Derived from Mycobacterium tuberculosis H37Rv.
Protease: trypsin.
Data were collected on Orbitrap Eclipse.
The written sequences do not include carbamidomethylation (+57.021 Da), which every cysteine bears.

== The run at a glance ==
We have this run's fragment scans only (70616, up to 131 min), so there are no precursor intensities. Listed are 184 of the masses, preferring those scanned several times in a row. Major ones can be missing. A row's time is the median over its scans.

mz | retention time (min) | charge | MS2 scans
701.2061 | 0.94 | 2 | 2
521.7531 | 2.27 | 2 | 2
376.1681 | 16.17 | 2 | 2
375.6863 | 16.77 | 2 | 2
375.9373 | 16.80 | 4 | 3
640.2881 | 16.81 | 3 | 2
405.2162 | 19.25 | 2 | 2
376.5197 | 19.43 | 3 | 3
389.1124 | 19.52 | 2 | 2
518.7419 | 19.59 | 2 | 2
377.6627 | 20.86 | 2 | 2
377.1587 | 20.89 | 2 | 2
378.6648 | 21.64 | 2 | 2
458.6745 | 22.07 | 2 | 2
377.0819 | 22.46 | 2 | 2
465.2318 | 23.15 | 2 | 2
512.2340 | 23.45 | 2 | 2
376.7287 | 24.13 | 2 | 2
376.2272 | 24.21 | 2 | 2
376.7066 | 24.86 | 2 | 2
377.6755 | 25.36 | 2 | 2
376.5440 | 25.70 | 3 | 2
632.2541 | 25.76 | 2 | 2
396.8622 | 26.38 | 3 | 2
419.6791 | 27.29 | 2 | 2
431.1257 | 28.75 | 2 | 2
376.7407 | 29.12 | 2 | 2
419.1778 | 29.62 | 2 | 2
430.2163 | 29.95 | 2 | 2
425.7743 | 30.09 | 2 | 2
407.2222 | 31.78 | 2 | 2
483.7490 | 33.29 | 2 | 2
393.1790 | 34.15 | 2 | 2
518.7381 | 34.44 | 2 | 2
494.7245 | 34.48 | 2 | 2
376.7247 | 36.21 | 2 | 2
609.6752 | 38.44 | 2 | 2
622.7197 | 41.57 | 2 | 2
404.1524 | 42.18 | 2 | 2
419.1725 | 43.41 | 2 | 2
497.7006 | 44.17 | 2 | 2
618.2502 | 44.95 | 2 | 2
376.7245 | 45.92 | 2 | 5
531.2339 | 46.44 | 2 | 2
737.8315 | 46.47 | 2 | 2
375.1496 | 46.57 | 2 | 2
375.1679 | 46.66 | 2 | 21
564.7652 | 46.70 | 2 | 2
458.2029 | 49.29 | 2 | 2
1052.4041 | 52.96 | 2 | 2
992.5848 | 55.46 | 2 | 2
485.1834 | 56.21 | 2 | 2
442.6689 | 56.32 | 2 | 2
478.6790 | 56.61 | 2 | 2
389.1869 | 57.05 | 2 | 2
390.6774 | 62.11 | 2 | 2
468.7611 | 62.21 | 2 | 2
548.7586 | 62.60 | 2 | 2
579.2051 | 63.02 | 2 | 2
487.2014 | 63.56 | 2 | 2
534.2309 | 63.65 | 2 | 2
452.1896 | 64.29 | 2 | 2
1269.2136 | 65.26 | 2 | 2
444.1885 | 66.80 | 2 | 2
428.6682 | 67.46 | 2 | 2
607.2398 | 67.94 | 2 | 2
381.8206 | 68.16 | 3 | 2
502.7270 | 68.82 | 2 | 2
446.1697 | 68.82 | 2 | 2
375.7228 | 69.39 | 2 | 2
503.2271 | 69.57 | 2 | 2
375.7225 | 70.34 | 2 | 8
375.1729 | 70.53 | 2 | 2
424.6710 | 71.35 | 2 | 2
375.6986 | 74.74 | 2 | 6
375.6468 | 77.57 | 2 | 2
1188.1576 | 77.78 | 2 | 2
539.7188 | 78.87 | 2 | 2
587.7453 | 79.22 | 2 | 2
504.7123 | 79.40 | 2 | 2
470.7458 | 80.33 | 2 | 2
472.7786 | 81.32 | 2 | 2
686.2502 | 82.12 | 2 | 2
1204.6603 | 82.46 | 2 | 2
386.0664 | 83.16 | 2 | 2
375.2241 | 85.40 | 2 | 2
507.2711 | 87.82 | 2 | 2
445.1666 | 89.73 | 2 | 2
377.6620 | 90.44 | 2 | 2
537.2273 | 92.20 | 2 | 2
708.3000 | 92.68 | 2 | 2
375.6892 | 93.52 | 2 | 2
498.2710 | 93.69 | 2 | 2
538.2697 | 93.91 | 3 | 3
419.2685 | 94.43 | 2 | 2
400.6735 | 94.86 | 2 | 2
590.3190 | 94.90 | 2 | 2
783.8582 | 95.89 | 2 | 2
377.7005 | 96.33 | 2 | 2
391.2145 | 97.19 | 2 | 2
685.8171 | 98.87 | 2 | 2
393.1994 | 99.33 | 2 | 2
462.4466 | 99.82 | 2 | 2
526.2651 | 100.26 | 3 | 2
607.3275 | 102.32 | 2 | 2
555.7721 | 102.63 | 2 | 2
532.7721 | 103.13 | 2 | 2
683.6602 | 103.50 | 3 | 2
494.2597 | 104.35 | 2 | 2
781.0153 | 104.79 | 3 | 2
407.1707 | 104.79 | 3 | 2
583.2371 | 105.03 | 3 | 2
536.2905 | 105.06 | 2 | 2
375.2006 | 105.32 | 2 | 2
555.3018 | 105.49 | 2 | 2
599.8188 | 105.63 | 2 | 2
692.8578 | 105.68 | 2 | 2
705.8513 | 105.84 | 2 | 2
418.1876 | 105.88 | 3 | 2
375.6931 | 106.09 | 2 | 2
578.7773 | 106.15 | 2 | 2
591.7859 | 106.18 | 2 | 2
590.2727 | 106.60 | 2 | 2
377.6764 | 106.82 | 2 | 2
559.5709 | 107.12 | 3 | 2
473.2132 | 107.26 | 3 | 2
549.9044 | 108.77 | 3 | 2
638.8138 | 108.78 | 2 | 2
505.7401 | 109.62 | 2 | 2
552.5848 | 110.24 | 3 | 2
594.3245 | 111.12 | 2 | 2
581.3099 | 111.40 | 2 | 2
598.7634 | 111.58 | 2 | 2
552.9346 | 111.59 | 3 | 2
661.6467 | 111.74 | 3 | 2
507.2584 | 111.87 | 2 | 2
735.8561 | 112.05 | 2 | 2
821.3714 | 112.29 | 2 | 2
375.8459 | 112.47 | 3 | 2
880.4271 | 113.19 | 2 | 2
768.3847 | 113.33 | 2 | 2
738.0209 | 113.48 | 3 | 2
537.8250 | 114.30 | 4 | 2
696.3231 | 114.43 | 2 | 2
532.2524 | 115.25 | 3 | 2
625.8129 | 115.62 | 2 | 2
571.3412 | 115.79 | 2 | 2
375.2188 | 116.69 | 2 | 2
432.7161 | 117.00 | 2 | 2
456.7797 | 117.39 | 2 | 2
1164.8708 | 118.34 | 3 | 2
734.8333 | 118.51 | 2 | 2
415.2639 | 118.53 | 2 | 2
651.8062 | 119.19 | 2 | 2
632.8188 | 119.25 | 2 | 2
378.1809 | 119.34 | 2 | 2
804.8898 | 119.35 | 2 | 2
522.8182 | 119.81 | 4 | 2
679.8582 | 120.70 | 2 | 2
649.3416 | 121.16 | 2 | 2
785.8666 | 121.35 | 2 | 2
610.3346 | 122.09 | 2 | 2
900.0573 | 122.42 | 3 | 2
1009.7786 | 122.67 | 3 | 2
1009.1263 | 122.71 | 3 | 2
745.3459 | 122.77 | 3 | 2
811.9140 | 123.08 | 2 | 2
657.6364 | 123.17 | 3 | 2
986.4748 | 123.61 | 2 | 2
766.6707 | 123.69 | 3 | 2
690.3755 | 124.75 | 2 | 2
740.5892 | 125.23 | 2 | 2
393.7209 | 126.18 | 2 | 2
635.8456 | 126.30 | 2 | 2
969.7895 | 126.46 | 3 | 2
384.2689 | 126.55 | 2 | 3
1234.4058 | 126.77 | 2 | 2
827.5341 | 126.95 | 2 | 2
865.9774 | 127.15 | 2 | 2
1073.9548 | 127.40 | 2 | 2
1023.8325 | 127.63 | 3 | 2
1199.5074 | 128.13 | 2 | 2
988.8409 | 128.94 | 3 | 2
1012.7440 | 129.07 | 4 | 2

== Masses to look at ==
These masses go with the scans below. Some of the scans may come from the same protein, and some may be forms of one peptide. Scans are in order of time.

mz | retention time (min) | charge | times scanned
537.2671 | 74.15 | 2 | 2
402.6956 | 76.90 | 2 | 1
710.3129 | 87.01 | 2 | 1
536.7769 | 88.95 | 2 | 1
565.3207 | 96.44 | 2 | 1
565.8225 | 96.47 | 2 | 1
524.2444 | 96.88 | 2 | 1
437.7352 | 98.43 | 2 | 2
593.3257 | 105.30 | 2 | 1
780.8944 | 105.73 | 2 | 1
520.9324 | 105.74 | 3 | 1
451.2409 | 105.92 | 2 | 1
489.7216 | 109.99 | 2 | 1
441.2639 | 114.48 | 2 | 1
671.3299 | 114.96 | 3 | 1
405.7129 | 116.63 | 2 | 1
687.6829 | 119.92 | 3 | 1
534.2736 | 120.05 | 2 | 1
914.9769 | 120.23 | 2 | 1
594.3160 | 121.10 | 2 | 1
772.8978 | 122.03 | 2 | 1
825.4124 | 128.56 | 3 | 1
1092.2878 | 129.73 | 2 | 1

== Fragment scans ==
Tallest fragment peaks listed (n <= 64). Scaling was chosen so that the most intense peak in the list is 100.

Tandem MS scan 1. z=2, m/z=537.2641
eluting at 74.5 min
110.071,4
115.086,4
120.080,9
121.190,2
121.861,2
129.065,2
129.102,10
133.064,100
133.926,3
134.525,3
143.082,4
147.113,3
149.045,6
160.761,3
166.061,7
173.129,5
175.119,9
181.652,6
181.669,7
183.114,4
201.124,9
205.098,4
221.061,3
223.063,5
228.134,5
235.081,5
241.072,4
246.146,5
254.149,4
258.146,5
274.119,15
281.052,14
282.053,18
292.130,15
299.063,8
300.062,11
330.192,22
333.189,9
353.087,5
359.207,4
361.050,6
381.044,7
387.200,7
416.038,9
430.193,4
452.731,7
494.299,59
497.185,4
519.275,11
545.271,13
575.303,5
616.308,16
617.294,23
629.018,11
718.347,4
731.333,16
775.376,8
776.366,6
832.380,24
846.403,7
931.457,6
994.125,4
Peptide: AAVTDAPDGTR - 99%
Fragment matches:
115.086 a2
143.082 b2
175.119 y1
333.189 y3
545.271 y5
616.308 y6
731.333 y7
832.380 y8
931.457 y9

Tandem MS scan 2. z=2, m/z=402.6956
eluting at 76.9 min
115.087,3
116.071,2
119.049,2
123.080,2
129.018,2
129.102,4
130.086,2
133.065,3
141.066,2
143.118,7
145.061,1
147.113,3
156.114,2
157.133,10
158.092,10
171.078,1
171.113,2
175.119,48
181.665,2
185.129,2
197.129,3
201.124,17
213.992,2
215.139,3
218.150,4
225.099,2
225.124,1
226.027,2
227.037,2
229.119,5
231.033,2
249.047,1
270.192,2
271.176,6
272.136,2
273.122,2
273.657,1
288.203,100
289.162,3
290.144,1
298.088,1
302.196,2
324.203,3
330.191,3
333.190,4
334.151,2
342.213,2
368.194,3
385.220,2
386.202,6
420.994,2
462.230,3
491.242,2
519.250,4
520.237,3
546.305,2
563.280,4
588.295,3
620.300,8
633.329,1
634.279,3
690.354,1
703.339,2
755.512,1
Peptide: GLNTEDR - 95%
Fragment matches:
143.118 a2
158.092 y1-17
171.113 b2
175.119 y1
272.136 y2-18
273.122 y2-17
290.144 y2
368.194 b4-18
386.202 b4
520.237 y4
634.279 y5

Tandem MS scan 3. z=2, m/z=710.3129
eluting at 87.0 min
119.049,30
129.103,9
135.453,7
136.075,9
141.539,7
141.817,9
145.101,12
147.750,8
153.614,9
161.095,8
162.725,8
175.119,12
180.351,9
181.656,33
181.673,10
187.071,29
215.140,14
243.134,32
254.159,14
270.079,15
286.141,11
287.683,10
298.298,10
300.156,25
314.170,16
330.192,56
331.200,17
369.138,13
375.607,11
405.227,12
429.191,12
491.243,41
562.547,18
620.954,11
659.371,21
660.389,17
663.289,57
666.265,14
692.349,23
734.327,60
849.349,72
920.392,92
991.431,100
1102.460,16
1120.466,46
Peptide: GEIEAADAGDCGVR - 99%
Fragment matches:
175.119 y1
187.071 b2
215.140 int(EI-28)
243.134 int(EI)
300.156 b3
314.170 int(IEA)
429.191 b4
491.243 y4
663.289 y6
734.327 y7
849.349 y8
920.392 y9
991.431 y10
1102.460 y11-18
1120.466 y11

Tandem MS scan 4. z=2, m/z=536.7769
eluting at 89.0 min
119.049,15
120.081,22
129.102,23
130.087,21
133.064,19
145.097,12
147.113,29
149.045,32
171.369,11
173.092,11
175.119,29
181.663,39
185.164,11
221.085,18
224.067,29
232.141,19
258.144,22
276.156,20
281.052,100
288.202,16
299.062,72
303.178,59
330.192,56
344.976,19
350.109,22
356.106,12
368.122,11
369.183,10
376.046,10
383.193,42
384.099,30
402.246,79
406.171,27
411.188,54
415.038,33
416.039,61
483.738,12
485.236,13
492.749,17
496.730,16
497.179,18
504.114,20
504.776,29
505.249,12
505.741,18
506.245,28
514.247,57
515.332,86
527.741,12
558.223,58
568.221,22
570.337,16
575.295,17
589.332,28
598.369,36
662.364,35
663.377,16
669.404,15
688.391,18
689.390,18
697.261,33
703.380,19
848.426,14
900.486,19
Peptide: (pyro)-QADLM(ox)IVAGR - 99%
Fragment matches:
175.119 y1
232.141 y2
303.178 y3
383.193 a4
402.246 y4
411.188 b4
504.776 precursor-64^2+
515.332 y5
558.223 b5
598.369 y6-64
662.364 y6

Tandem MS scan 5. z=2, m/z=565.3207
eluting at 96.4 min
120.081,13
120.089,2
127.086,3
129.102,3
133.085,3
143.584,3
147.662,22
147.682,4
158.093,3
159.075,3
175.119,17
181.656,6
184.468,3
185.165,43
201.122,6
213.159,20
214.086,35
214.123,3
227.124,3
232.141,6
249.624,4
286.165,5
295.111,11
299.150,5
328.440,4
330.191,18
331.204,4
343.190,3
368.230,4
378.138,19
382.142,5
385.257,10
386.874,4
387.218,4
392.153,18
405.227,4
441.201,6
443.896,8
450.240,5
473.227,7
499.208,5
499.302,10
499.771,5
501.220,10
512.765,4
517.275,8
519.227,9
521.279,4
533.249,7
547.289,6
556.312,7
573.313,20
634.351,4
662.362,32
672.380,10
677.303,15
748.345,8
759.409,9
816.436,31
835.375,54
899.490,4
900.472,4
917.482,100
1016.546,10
Peptide: IVTGSVNQVGR - 99%
Fragment matches:
158.093 y1-17
175.119 y1
185.165 a2
213.159 b2
232.141 y2
331.204 y3
450.240 y9-18^2+
499.771 y10-18^2+
556.312 precursor-18^2+
573.313 y5
672.380 y6
759.409 y7
816.436 y8
917.482 y9
1016.546 y10

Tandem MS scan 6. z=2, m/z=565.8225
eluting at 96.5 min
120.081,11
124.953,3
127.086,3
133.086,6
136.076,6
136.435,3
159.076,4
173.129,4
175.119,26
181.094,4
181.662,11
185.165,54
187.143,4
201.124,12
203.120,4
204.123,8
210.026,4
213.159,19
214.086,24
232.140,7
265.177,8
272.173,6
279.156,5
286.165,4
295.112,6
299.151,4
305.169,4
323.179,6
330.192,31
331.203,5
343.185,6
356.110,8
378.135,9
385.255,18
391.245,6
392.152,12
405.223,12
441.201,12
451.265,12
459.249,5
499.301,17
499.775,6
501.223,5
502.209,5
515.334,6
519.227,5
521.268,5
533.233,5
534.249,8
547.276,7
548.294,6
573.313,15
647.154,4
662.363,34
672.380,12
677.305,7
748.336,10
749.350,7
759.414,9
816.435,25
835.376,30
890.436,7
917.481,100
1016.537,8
Peptide: IVTGSVNQVGR selected as M+1 - 99%
Fragment matches:
175.119 y1
185.165 a2
213.159 b2
232.140 y2
331.203 y3
459.249 y9^2+
499.775 y10-18^2+
573.313 y5
672.380 y6
759.414 y7
816.435 y8
917.481 y9
1016.537 y10

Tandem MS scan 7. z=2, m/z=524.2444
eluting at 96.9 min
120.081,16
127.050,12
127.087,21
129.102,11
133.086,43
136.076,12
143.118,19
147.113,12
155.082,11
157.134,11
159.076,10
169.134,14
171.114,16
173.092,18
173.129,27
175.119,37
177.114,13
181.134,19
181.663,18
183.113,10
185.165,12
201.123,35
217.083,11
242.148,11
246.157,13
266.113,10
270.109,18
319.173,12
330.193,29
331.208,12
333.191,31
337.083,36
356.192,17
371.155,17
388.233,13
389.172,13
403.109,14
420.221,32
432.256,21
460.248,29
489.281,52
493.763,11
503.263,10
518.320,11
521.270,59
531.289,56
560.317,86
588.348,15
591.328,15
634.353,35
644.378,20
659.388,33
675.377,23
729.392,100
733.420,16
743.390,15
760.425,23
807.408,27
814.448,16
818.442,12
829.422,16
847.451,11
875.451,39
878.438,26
Peptide: GDDDLAEVGR selected as M+1 - 75%
Fragment matches:
175.119 y1
331.208 y3
403.109 b4
460.248 y4
531.289 y5
644.378 y6

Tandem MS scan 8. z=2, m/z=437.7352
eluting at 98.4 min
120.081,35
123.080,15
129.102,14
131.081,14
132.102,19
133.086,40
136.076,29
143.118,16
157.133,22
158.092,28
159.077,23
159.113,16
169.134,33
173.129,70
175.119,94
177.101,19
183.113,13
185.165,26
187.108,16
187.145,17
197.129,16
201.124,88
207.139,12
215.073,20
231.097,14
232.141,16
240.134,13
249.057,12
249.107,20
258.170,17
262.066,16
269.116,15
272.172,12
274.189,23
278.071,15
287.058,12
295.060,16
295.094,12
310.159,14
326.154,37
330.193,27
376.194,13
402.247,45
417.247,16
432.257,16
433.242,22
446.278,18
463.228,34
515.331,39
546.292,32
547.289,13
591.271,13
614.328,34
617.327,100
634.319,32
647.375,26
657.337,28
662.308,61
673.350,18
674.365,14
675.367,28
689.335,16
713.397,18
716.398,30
Peptide: ASVAEIER - 99%
Fragment matches:
131.081 a2
158.092 y1-17
159.077 b2
175.119 y1
240.134 b3-18
417.247 y3
546.292 y4
617.327 y5
716.398 y6

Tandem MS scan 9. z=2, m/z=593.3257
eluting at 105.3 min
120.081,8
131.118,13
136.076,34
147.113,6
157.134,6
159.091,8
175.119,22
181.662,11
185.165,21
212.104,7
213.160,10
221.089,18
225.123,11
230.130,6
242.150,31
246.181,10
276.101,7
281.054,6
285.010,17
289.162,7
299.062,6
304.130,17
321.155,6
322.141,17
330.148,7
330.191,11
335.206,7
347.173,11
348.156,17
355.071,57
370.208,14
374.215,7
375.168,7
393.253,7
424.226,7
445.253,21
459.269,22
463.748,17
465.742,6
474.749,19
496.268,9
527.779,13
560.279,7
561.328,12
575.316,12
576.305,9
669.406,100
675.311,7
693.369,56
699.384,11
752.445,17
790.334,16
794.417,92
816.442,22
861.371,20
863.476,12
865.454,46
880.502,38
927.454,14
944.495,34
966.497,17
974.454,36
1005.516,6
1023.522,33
Peptide: IQQM(ox)PLGINR - 99%
Fragment matches:
175.119 y1
225.123 b2-17
242.150 b2
289.162 y2
335.206 y6^2+
370.208 b3
459.269 y4
561.328 precursor-64^2+
669.406 y6
752.445 y7-64
816.442 y7
880.502 y8-64
944.495 y8
Probable co-eluting peptide: YGTATTFAQAR/2 at m/z 593.80, with b3 322.141, y3 374.215, y4 445.253, y6 693.369, y7 794.417, y8 865.454, y9 966.497, y10 1023.522

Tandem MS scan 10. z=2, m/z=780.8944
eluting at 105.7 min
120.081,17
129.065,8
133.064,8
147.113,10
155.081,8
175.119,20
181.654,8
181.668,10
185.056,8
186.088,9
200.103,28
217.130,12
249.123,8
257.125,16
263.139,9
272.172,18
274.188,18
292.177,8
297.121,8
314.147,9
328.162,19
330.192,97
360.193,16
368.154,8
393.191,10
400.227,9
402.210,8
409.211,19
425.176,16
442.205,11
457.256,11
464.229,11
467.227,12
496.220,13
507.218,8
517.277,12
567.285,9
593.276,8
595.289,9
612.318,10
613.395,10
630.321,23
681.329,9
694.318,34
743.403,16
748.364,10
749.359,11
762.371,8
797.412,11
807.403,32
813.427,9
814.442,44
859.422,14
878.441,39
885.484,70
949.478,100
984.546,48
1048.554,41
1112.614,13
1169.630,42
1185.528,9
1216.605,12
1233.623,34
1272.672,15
Peptide: AGAQGQVAAITEAAM(ox)R - 99%
Fragment matches:
129.065 b2
175.119 y1
200.103 b3
257.125 int(GAQ)
314.147 int(QGQ)
328.162 b4
368.154 b5-17
393.191 y3
400.227 y4-64
464.229 y4
496.220 b6-17
593.276 y5
595.289 b7-17
630.321 y6-64
694.318 y6
743.403 y7-64
807.403 y7
814.442 y8-64
878.441 y8
885.484 y9-64
949.478 y9
984.546 y10-64
1048.554 y10
1112.614 y11-64
1169.630 y12-64
1216.605 y12-17
1233.623 y12

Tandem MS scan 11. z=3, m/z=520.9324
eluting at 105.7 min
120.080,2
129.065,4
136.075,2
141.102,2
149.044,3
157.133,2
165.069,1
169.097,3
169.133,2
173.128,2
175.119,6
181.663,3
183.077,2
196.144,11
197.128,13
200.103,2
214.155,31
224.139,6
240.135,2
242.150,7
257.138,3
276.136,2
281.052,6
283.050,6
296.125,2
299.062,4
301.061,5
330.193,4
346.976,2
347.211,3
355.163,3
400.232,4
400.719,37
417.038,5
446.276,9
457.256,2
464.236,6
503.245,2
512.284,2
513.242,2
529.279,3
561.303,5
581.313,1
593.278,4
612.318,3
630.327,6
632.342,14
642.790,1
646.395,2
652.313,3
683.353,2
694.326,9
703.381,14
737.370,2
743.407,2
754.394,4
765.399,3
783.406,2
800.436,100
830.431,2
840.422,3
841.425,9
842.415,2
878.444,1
The same neutral mass as scan 10, in a different charge state and at about the same time. Shared peaks include scan 10's b2, b3, y1, y4, y5, y6 and y8.
Peptide: AGAQGQVAAITEAAM(ox)R - 90%
Fragment matches:
129.065 b2
175.119 y1
200.103 b3
400.232 y4-64
464.236 y4
513.242 b6
529.279 y5-64
593.278 y5
612.318 b7
630.327 y6-64
683.353 b8
694.326 y6
737.370 b9-17
743.407 y7-64
754.394 b9
878.444 y8
Probable co-eluting peptide: QIPAADASLR/2 at m/z 521.29, with b2 242.150, y4 446.276, y5 561.303, y6 632.342, y7 703.381, y8 800.436

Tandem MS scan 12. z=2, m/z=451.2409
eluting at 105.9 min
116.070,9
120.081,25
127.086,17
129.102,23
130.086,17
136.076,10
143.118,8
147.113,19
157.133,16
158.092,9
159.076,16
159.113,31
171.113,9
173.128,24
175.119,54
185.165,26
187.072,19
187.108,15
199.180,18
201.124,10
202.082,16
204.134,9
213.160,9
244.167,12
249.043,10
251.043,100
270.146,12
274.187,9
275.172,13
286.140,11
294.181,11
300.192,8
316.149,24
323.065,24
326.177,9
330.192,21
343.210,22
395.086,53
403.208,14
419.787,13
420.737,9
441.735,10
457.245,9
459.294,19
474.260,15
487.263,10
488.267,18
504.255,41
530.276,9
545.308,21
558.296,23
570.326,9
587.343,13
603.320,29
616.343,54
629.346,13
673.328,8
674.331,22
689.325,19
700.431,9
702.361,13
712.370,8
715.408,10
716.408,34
Peptide: DAVAALADR - 99%
Fragment matches:
158.092 y1-17
159.076 a2
175.119 y1
187.072 b2
286.140 b3
457.245 y4-17
474.260 y4
545.308 y5
616.343 y6
715.408 y7
Probable co-eluting peptide: SVLVTGGNR/2 at m/z 451.76, with b2 187.108, b3 300.192, y4 403.208, y5 504.255, y6 603.320, y7 716.408

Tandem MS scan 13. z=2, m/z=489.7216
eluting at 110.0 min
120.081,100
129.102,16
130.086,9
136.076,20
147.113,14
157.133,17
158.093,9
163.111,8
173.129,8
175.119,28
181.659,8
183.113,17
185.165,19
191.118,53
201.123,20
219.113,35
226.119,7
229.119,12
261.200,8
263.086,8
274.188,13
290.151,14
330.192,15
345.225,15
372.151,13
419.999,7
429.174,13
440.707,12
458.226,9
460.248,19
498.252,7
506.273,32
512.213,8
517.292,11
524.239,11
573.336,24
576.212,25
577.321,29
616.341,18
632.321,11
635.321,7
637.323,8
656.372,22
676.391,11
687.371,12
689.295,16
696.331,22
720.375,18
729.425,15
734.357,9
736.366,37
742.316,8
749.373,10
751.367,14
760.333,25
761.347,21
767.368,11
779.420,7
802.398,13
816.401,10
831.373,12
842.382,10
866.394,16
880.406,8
Peptide: FAALM(ox)GHSE - 99%
Fragment matches:
120.081 immonium F
191.118 a2
219.113 b2
290.151 b3
372.151 y3
429.174 y4
512.213 y5-64
576.212 y5
689.295 y6
696.331 y7-64
742.316 y7-18
760.333 y7
767.368 y8-64
831.373 b8

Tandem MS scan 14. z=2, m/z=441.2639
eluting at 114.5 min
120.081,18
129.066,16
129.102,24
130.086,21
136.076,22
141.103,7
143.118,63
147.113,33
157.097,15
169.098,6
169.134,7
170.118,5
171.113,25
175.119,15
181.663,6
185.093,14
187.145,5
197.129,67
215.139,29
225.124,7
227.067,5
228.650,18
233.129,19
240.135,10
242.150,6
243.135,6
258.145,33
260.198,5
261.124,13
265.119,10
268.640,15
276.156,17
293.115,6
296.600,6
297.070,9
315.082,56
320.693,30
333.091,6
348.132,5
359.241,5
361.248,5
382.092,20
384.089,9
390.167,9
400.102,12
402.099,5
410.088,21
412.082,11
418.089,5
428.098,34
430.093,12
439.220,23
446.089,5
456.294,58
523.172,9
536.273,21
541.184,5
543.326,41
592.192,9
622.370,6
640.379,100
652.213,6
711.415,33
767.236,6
Peptide: GIAPSPALR - 99%
Fragment matches:
143.118 a2
171.113 b2
175.119 y1
228.650 y4^2+
242.150 b3
320.693 y6^2+
359.241 y3
456.294 y4
543.326 y5
622.370 y6-18
640.379 y6
711.415 y7

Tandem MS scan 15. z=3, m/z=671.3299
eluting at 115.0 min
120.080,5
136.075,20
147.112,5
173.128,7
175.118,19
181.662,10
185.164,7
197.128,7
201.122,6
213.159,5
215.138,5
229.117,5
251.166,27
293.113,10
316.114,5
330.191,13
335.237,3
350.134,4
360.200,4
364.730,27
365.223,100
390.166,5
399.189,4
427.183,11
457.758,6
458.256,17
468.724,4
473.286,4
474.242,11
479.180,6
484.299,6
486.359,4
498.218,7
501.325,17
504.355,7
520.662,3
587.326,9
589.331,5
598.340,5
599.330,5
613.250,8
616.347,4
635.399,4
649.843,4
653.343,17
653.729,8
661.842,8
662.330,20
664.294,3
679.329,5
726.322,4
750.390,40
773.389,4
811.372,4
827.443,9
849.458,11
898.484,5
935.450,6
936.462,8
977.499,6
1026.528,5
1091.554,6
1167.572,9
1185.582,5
Peptide: GEYEITEVNQVYLNQGR - 99%
Fragment matches:
136.075 immonium Y
175.118 y1
350.134 b3
360.200 y3
474.242 y4
479.180 b4
587.326 y5
750.390 y6
849.458 y7
1091.554 y9

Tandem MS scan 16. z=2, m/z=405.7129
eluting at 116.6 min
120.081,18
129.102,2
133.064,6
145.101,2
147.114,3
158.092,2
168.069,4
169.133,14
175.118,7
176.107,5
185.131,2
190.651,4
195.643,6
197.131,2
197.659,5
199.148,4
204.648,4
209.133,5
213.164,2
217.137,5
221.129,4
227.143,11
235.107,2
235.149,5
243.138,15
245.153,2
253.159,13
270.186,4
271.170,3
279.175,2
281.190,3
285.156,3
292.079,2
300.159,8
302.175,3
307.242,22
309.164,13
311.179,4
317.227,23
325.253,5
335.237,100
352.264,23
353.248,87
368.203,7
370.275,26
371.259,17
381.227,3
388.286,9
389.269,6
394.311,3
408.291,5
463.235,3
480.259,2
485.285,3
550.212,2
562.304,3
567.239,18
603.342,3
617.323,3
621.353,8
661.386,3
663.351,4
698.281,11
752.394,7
Peptide: FTVNAMK - 90%
Fragment matches:
120.081 immonium F
129.102 y1-18
147.114 y1
221.129 a2
463.235 y4
562.304 y5
663.351 y6

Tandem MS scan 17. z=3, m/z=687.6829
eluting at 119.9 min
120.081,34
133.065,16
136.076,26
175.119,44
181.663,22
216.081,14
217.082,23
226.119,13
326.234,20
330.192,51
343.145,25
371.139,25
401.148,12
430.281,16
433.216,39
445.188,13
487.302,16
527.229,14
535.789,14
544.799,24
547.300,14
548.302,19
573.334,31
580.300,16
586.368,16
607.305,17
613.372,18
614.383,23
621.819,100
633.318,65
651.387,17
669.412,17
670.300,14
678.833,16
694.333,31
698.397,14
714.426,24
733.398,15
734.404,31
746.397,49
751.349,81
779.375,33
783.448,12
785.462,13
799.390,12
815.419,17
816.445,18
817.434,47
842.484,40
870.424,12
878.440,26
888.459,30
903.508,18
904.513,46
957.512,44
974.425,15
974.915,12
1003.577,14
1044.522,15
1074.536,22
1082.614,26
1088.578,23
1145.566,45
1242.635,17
Peptide: VATIDTSEAVDAAALCQAVR - 90%
Fragment matches:
175.119 y1
633.318 y5
678.833 y13-17^2+
746.397 y6
799.390 b8-18
817.434 y7
870.424 b9-18
1074.536 y10

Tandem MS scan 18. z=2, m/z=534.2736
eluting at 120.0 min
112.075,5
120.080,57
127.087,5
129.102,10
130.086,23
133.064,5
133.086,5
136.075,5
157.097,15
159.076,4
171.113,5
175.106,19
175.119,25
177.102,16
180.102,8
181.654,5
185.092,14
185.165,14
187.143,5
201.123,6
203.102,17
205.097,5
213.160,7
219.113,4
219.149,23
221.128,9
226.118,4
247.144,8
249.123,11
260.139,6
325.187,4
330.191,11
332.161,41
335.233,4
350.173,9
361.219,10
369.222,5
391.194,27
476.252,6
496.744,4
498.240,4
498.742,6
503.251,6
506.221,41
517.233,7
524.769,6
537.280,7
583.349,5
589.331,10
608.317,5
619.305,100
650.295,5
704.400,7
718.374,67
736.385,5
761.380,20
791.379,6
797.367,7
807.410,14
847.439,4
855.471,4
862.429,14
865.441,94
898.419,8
Peptide: TTFVIDTDR - 99%
Fragment matches:
120.080 immonium F
175.106 a2
175.119 y1
185.092 b2-18
185.165 int(VI-28)
203.102 b2
213.160 int(VI)
219.149 int(FV-28)
221.128 int(TF-28)
247.144 int(FV)
249.123 int(TF)
332.161 b3-18
350.173 b3
391.194 y3
506.221 y4
619.305 y5
718.374 y6
847.439 y7-18
865.441 y7
Probable co-eluting peptide: GFTGDLDSVR/2 at m/z 533.76, with b2 205.097, y3 361.219, y5 589.331, y7 761.380, y8 862.429

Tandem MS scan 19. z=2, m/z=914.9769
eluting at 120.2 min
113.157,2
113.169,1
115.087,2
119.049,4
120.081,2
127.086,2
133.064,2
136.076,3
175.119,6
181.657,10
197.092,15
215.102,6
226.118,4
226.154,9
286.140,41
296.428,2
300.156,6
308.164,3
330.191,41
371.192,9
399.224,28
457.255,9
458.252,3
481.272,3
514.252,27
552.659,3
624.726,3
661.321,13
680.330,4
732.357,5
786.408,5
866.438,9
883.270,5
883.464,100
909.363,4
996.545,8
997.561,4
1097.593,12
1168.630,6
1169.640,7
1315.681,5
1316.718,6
Peptide: (ac)-TAALDFATLPPEINSAR - 99%
Fragment matches:
120.081 immonium F
175.119 y1
197.092 b2-18
215.102 b2
286.140 b3
300.156 int(ALD)
371.192 int(AALD)
399.224 b4
514.252 b5
661.321 b6
732.357 b7
786.408 y7
866.438 y8-17
883.464 y8
996.545 y9
1097.593 y10
1168.630 y11
1169.640 y11 isotope

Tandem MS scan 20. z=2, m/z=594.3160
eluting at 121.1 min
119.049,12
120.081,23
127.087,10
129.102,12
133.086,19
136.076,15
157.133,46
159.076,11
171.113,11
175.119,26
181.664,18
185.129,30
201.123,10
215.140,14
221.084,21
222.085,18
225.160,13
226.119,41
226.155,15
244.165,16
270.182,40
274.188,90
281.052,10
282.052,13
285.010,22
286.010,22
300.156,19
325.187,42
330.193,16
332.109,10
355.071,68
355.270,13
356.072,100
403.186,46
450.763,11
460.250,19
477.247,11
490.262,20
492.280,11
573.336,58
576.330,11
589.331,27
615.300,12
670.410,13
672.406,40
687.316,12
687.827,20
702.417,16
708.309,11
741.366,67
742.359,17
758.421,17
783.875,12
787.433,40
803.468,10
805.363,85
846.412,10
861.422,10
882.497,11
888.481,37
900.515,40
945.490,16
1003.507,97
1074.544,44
Peptide: LADTDVIADVR - 99%
Fragment matches:
157.133 a2
175.119 y1
185.129 b2
274.188 y2
300.156 b3
332.109 int(DTD)
460.250 y4
573.336 y5
615.300 b6
672.406 y6
787.433 y7
888.481 y8
1003.507 y9
1074.544 y10

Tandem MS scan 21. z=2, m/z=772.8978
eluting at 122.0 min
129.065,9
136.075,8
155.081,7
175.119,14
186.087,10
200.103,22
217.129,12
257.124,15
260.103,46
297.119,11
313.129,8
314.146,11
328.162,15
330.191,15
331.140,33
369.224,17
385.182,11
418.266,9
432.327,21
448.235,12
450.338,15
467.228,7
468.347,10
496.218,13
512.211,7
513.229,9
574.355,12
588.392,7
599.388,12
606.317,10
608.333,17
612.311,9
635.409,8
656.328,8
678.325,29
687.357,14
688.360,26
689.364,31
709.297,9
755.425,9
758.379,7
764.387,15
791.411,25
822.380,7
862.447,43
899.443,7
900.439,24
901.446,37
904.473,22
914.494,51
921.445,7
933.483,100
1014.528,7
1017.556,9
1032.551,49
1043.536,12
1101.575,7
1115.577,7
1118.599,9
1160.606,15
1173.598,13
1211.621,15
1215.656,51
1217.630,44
Relative to scan 10, the neutral mass is about 15.99 Da lighter. The peaks in common include scan 10's b2, b3, b4 and y1. Moved by the same mass: scan 10's y4 to 448.235, y6 to 678.325, y7 to 791.411, y8 to 862.447, y9 to 933.483.
Peptide: AGAQGQVAAITEAAMR - 99%
Fragment matches:
129.065 b2
175.119 y1
200.103 b3
257.124 int(GAQ)
314.146 int(QGQ)
328.162 b4
385.182 b5
448.235 y4
496.218 b6-17
612.311 b7
678.325 y6
764.387 precursor-17^2+
791.411 y7
862.447 y8
933.483 y9
1032.551 y10
1160.606 y11
1217.630 y12

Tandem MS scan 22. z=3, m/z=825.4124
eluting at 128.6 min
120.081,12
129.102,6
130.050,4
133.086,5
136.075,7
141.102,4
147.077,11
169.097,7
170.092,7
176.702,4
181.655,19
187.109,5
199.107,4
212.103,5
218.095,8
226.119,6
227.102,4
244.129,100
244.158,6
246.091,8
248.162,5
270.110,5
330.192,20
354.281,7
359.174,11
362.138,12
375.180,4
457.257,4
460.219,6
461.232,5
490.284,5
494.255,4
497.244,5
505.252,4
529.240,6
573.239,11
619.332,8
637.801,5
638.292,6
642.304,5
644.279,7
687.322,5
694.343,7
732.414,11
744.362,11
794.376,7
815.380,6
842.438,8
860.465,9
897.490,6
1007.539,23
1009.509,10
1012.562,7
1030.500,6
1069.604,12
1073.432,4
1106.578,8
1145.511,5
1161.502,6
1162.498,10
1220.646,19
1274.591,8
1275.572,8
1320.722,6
Peptide: DVM(ox)PNPVANNSVNVFQIEEITK - 90%
Fragment matches:
120.081 immonium F
129.102 y1-18
187.109 a2
248.162 y2
362.138 b3
490.284 y4
573.239 b5
619.332 y5
732.414 y6
860.465 y7
1007.539 y8
1220.646 y10

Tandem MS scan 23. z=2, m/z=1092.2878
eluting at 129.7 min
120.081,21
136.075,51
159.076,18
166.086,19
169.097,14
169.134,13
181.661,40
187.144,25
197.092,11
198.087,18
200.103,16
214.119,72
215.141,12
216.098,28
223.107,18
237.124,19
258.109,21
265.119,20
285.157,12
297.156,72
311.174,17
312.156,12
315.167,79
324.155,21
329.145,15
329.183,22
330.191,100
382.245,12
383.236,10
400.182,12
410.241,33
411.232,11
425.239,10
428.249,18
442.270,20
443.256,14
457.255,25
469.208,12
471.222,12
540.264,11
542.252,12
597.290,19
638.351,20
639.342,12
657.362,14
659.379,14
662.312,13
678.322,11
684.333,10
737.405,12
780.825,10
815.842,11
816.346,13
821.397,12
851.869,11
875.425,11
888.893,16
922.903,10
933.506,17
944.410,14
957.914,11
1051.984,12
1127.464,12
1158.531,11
Peptide: no peptide assigned

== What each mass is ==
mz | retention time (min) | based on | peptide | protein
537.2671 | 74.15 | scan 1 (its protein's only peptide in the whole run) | AAVTDAPDGTR | xthA (rests on one peptide)
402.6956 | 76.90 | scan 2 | GLNTEDR | ctaC
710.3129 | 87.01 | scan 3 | GEIEAADAGDCGVR | serB2
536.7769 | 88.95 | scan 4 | (pyro)-QADLM(ox)IVAGR | nuoB
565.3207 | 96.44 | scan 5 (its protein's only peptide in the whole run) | IVTGSVNQVGR | Tetracyclin repressor-like C-terminal domain-containing protein (P95215) (rests on one peptide)
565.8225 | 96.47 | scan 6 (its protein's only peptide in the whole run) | IVTGSVNQVGR selected as M+1 | Tetracyclin repressor-like C-terminal domain-containing protein (P95215) (rests on one peptide)
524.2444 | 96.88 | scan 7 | GDDDLAEVGR selected as M+1 (uncertain) | bioD, if the peptide is right
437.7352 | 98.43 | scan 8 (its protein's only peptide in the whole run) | ASVAEIER | rsmH (rests on one peptide)
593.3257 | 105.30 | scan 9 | IQQM(ox)PLGINR | nuoB
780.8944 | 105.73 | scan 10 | AGAQGQVAAITEAAM(ox)R | serB2
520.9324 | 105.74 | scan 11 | AGAQGQVAAITEAAM(ox)R | serB2
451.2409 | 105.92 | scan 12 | DAVAALADR | ctpA
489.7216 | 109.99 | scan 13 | FAALM(ox)GHSE | add
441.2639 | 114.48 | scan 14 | GIAPSPALR | manB
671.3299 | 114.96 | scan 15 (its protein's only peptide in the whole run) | GEYEITEVNQVYLNQGR | rmlA (rests on one peptide)
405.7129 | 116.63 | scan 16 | FTVNAMK | add
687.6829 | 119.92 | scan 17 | VATIDTSEAVDAAALCQAVR | ctpA
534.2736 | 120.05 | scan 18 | TTFVIDTDR | bcpB
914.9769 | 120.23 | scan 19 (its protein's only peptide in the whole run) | (ac)-TAALDFATLPPEINSAR | PPE family protein (A0AAQ2Z3B2) (rests on one peptide)
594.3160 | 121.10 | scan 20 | LADTDVIADVR | histidine kinase (Q93IG6)
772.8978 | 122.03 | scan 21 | AGAQGQVAAITEAAMR | serB2
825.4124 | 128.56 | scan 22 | DVM(ox)PNPVANNSVNVFQIEEITK | ctaC
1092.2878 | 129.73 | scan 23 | unknown | -

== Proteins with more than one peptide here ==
- Scans 2 and 22: 2 peptides of Cytochrome c oxidase subunit 2 (ctaC, P9WP69). These scans cover residues 209-215 and 266-287 of its 363 residues.
- Scans 3, 10, 11 and 21: 2 peptides of Phosphoserine phosphatase SerB2 (serB2, O53289). These scans cover residues 203-218 and 389-402 of its 409 residues.
- Scans 4 and 9: 2 peptides of NADH-quinone oxidoreductase subunit B (nuoB, P9WJH1). These scans cover residues 66-75 and 150-159 of its 184 residues.
- Scans 12 and 17: 2 peptides of Copper-exporting P-type ATPase (ctpA, P9WPU1). These scans cover residues 52-71 and 574-582 of its 761 residues.
- Scans 13 and 16: 2 peptides of Adenosine deaminase (add, P63907). These scans cover residues 330-336 and 357-365 of its 365 residues.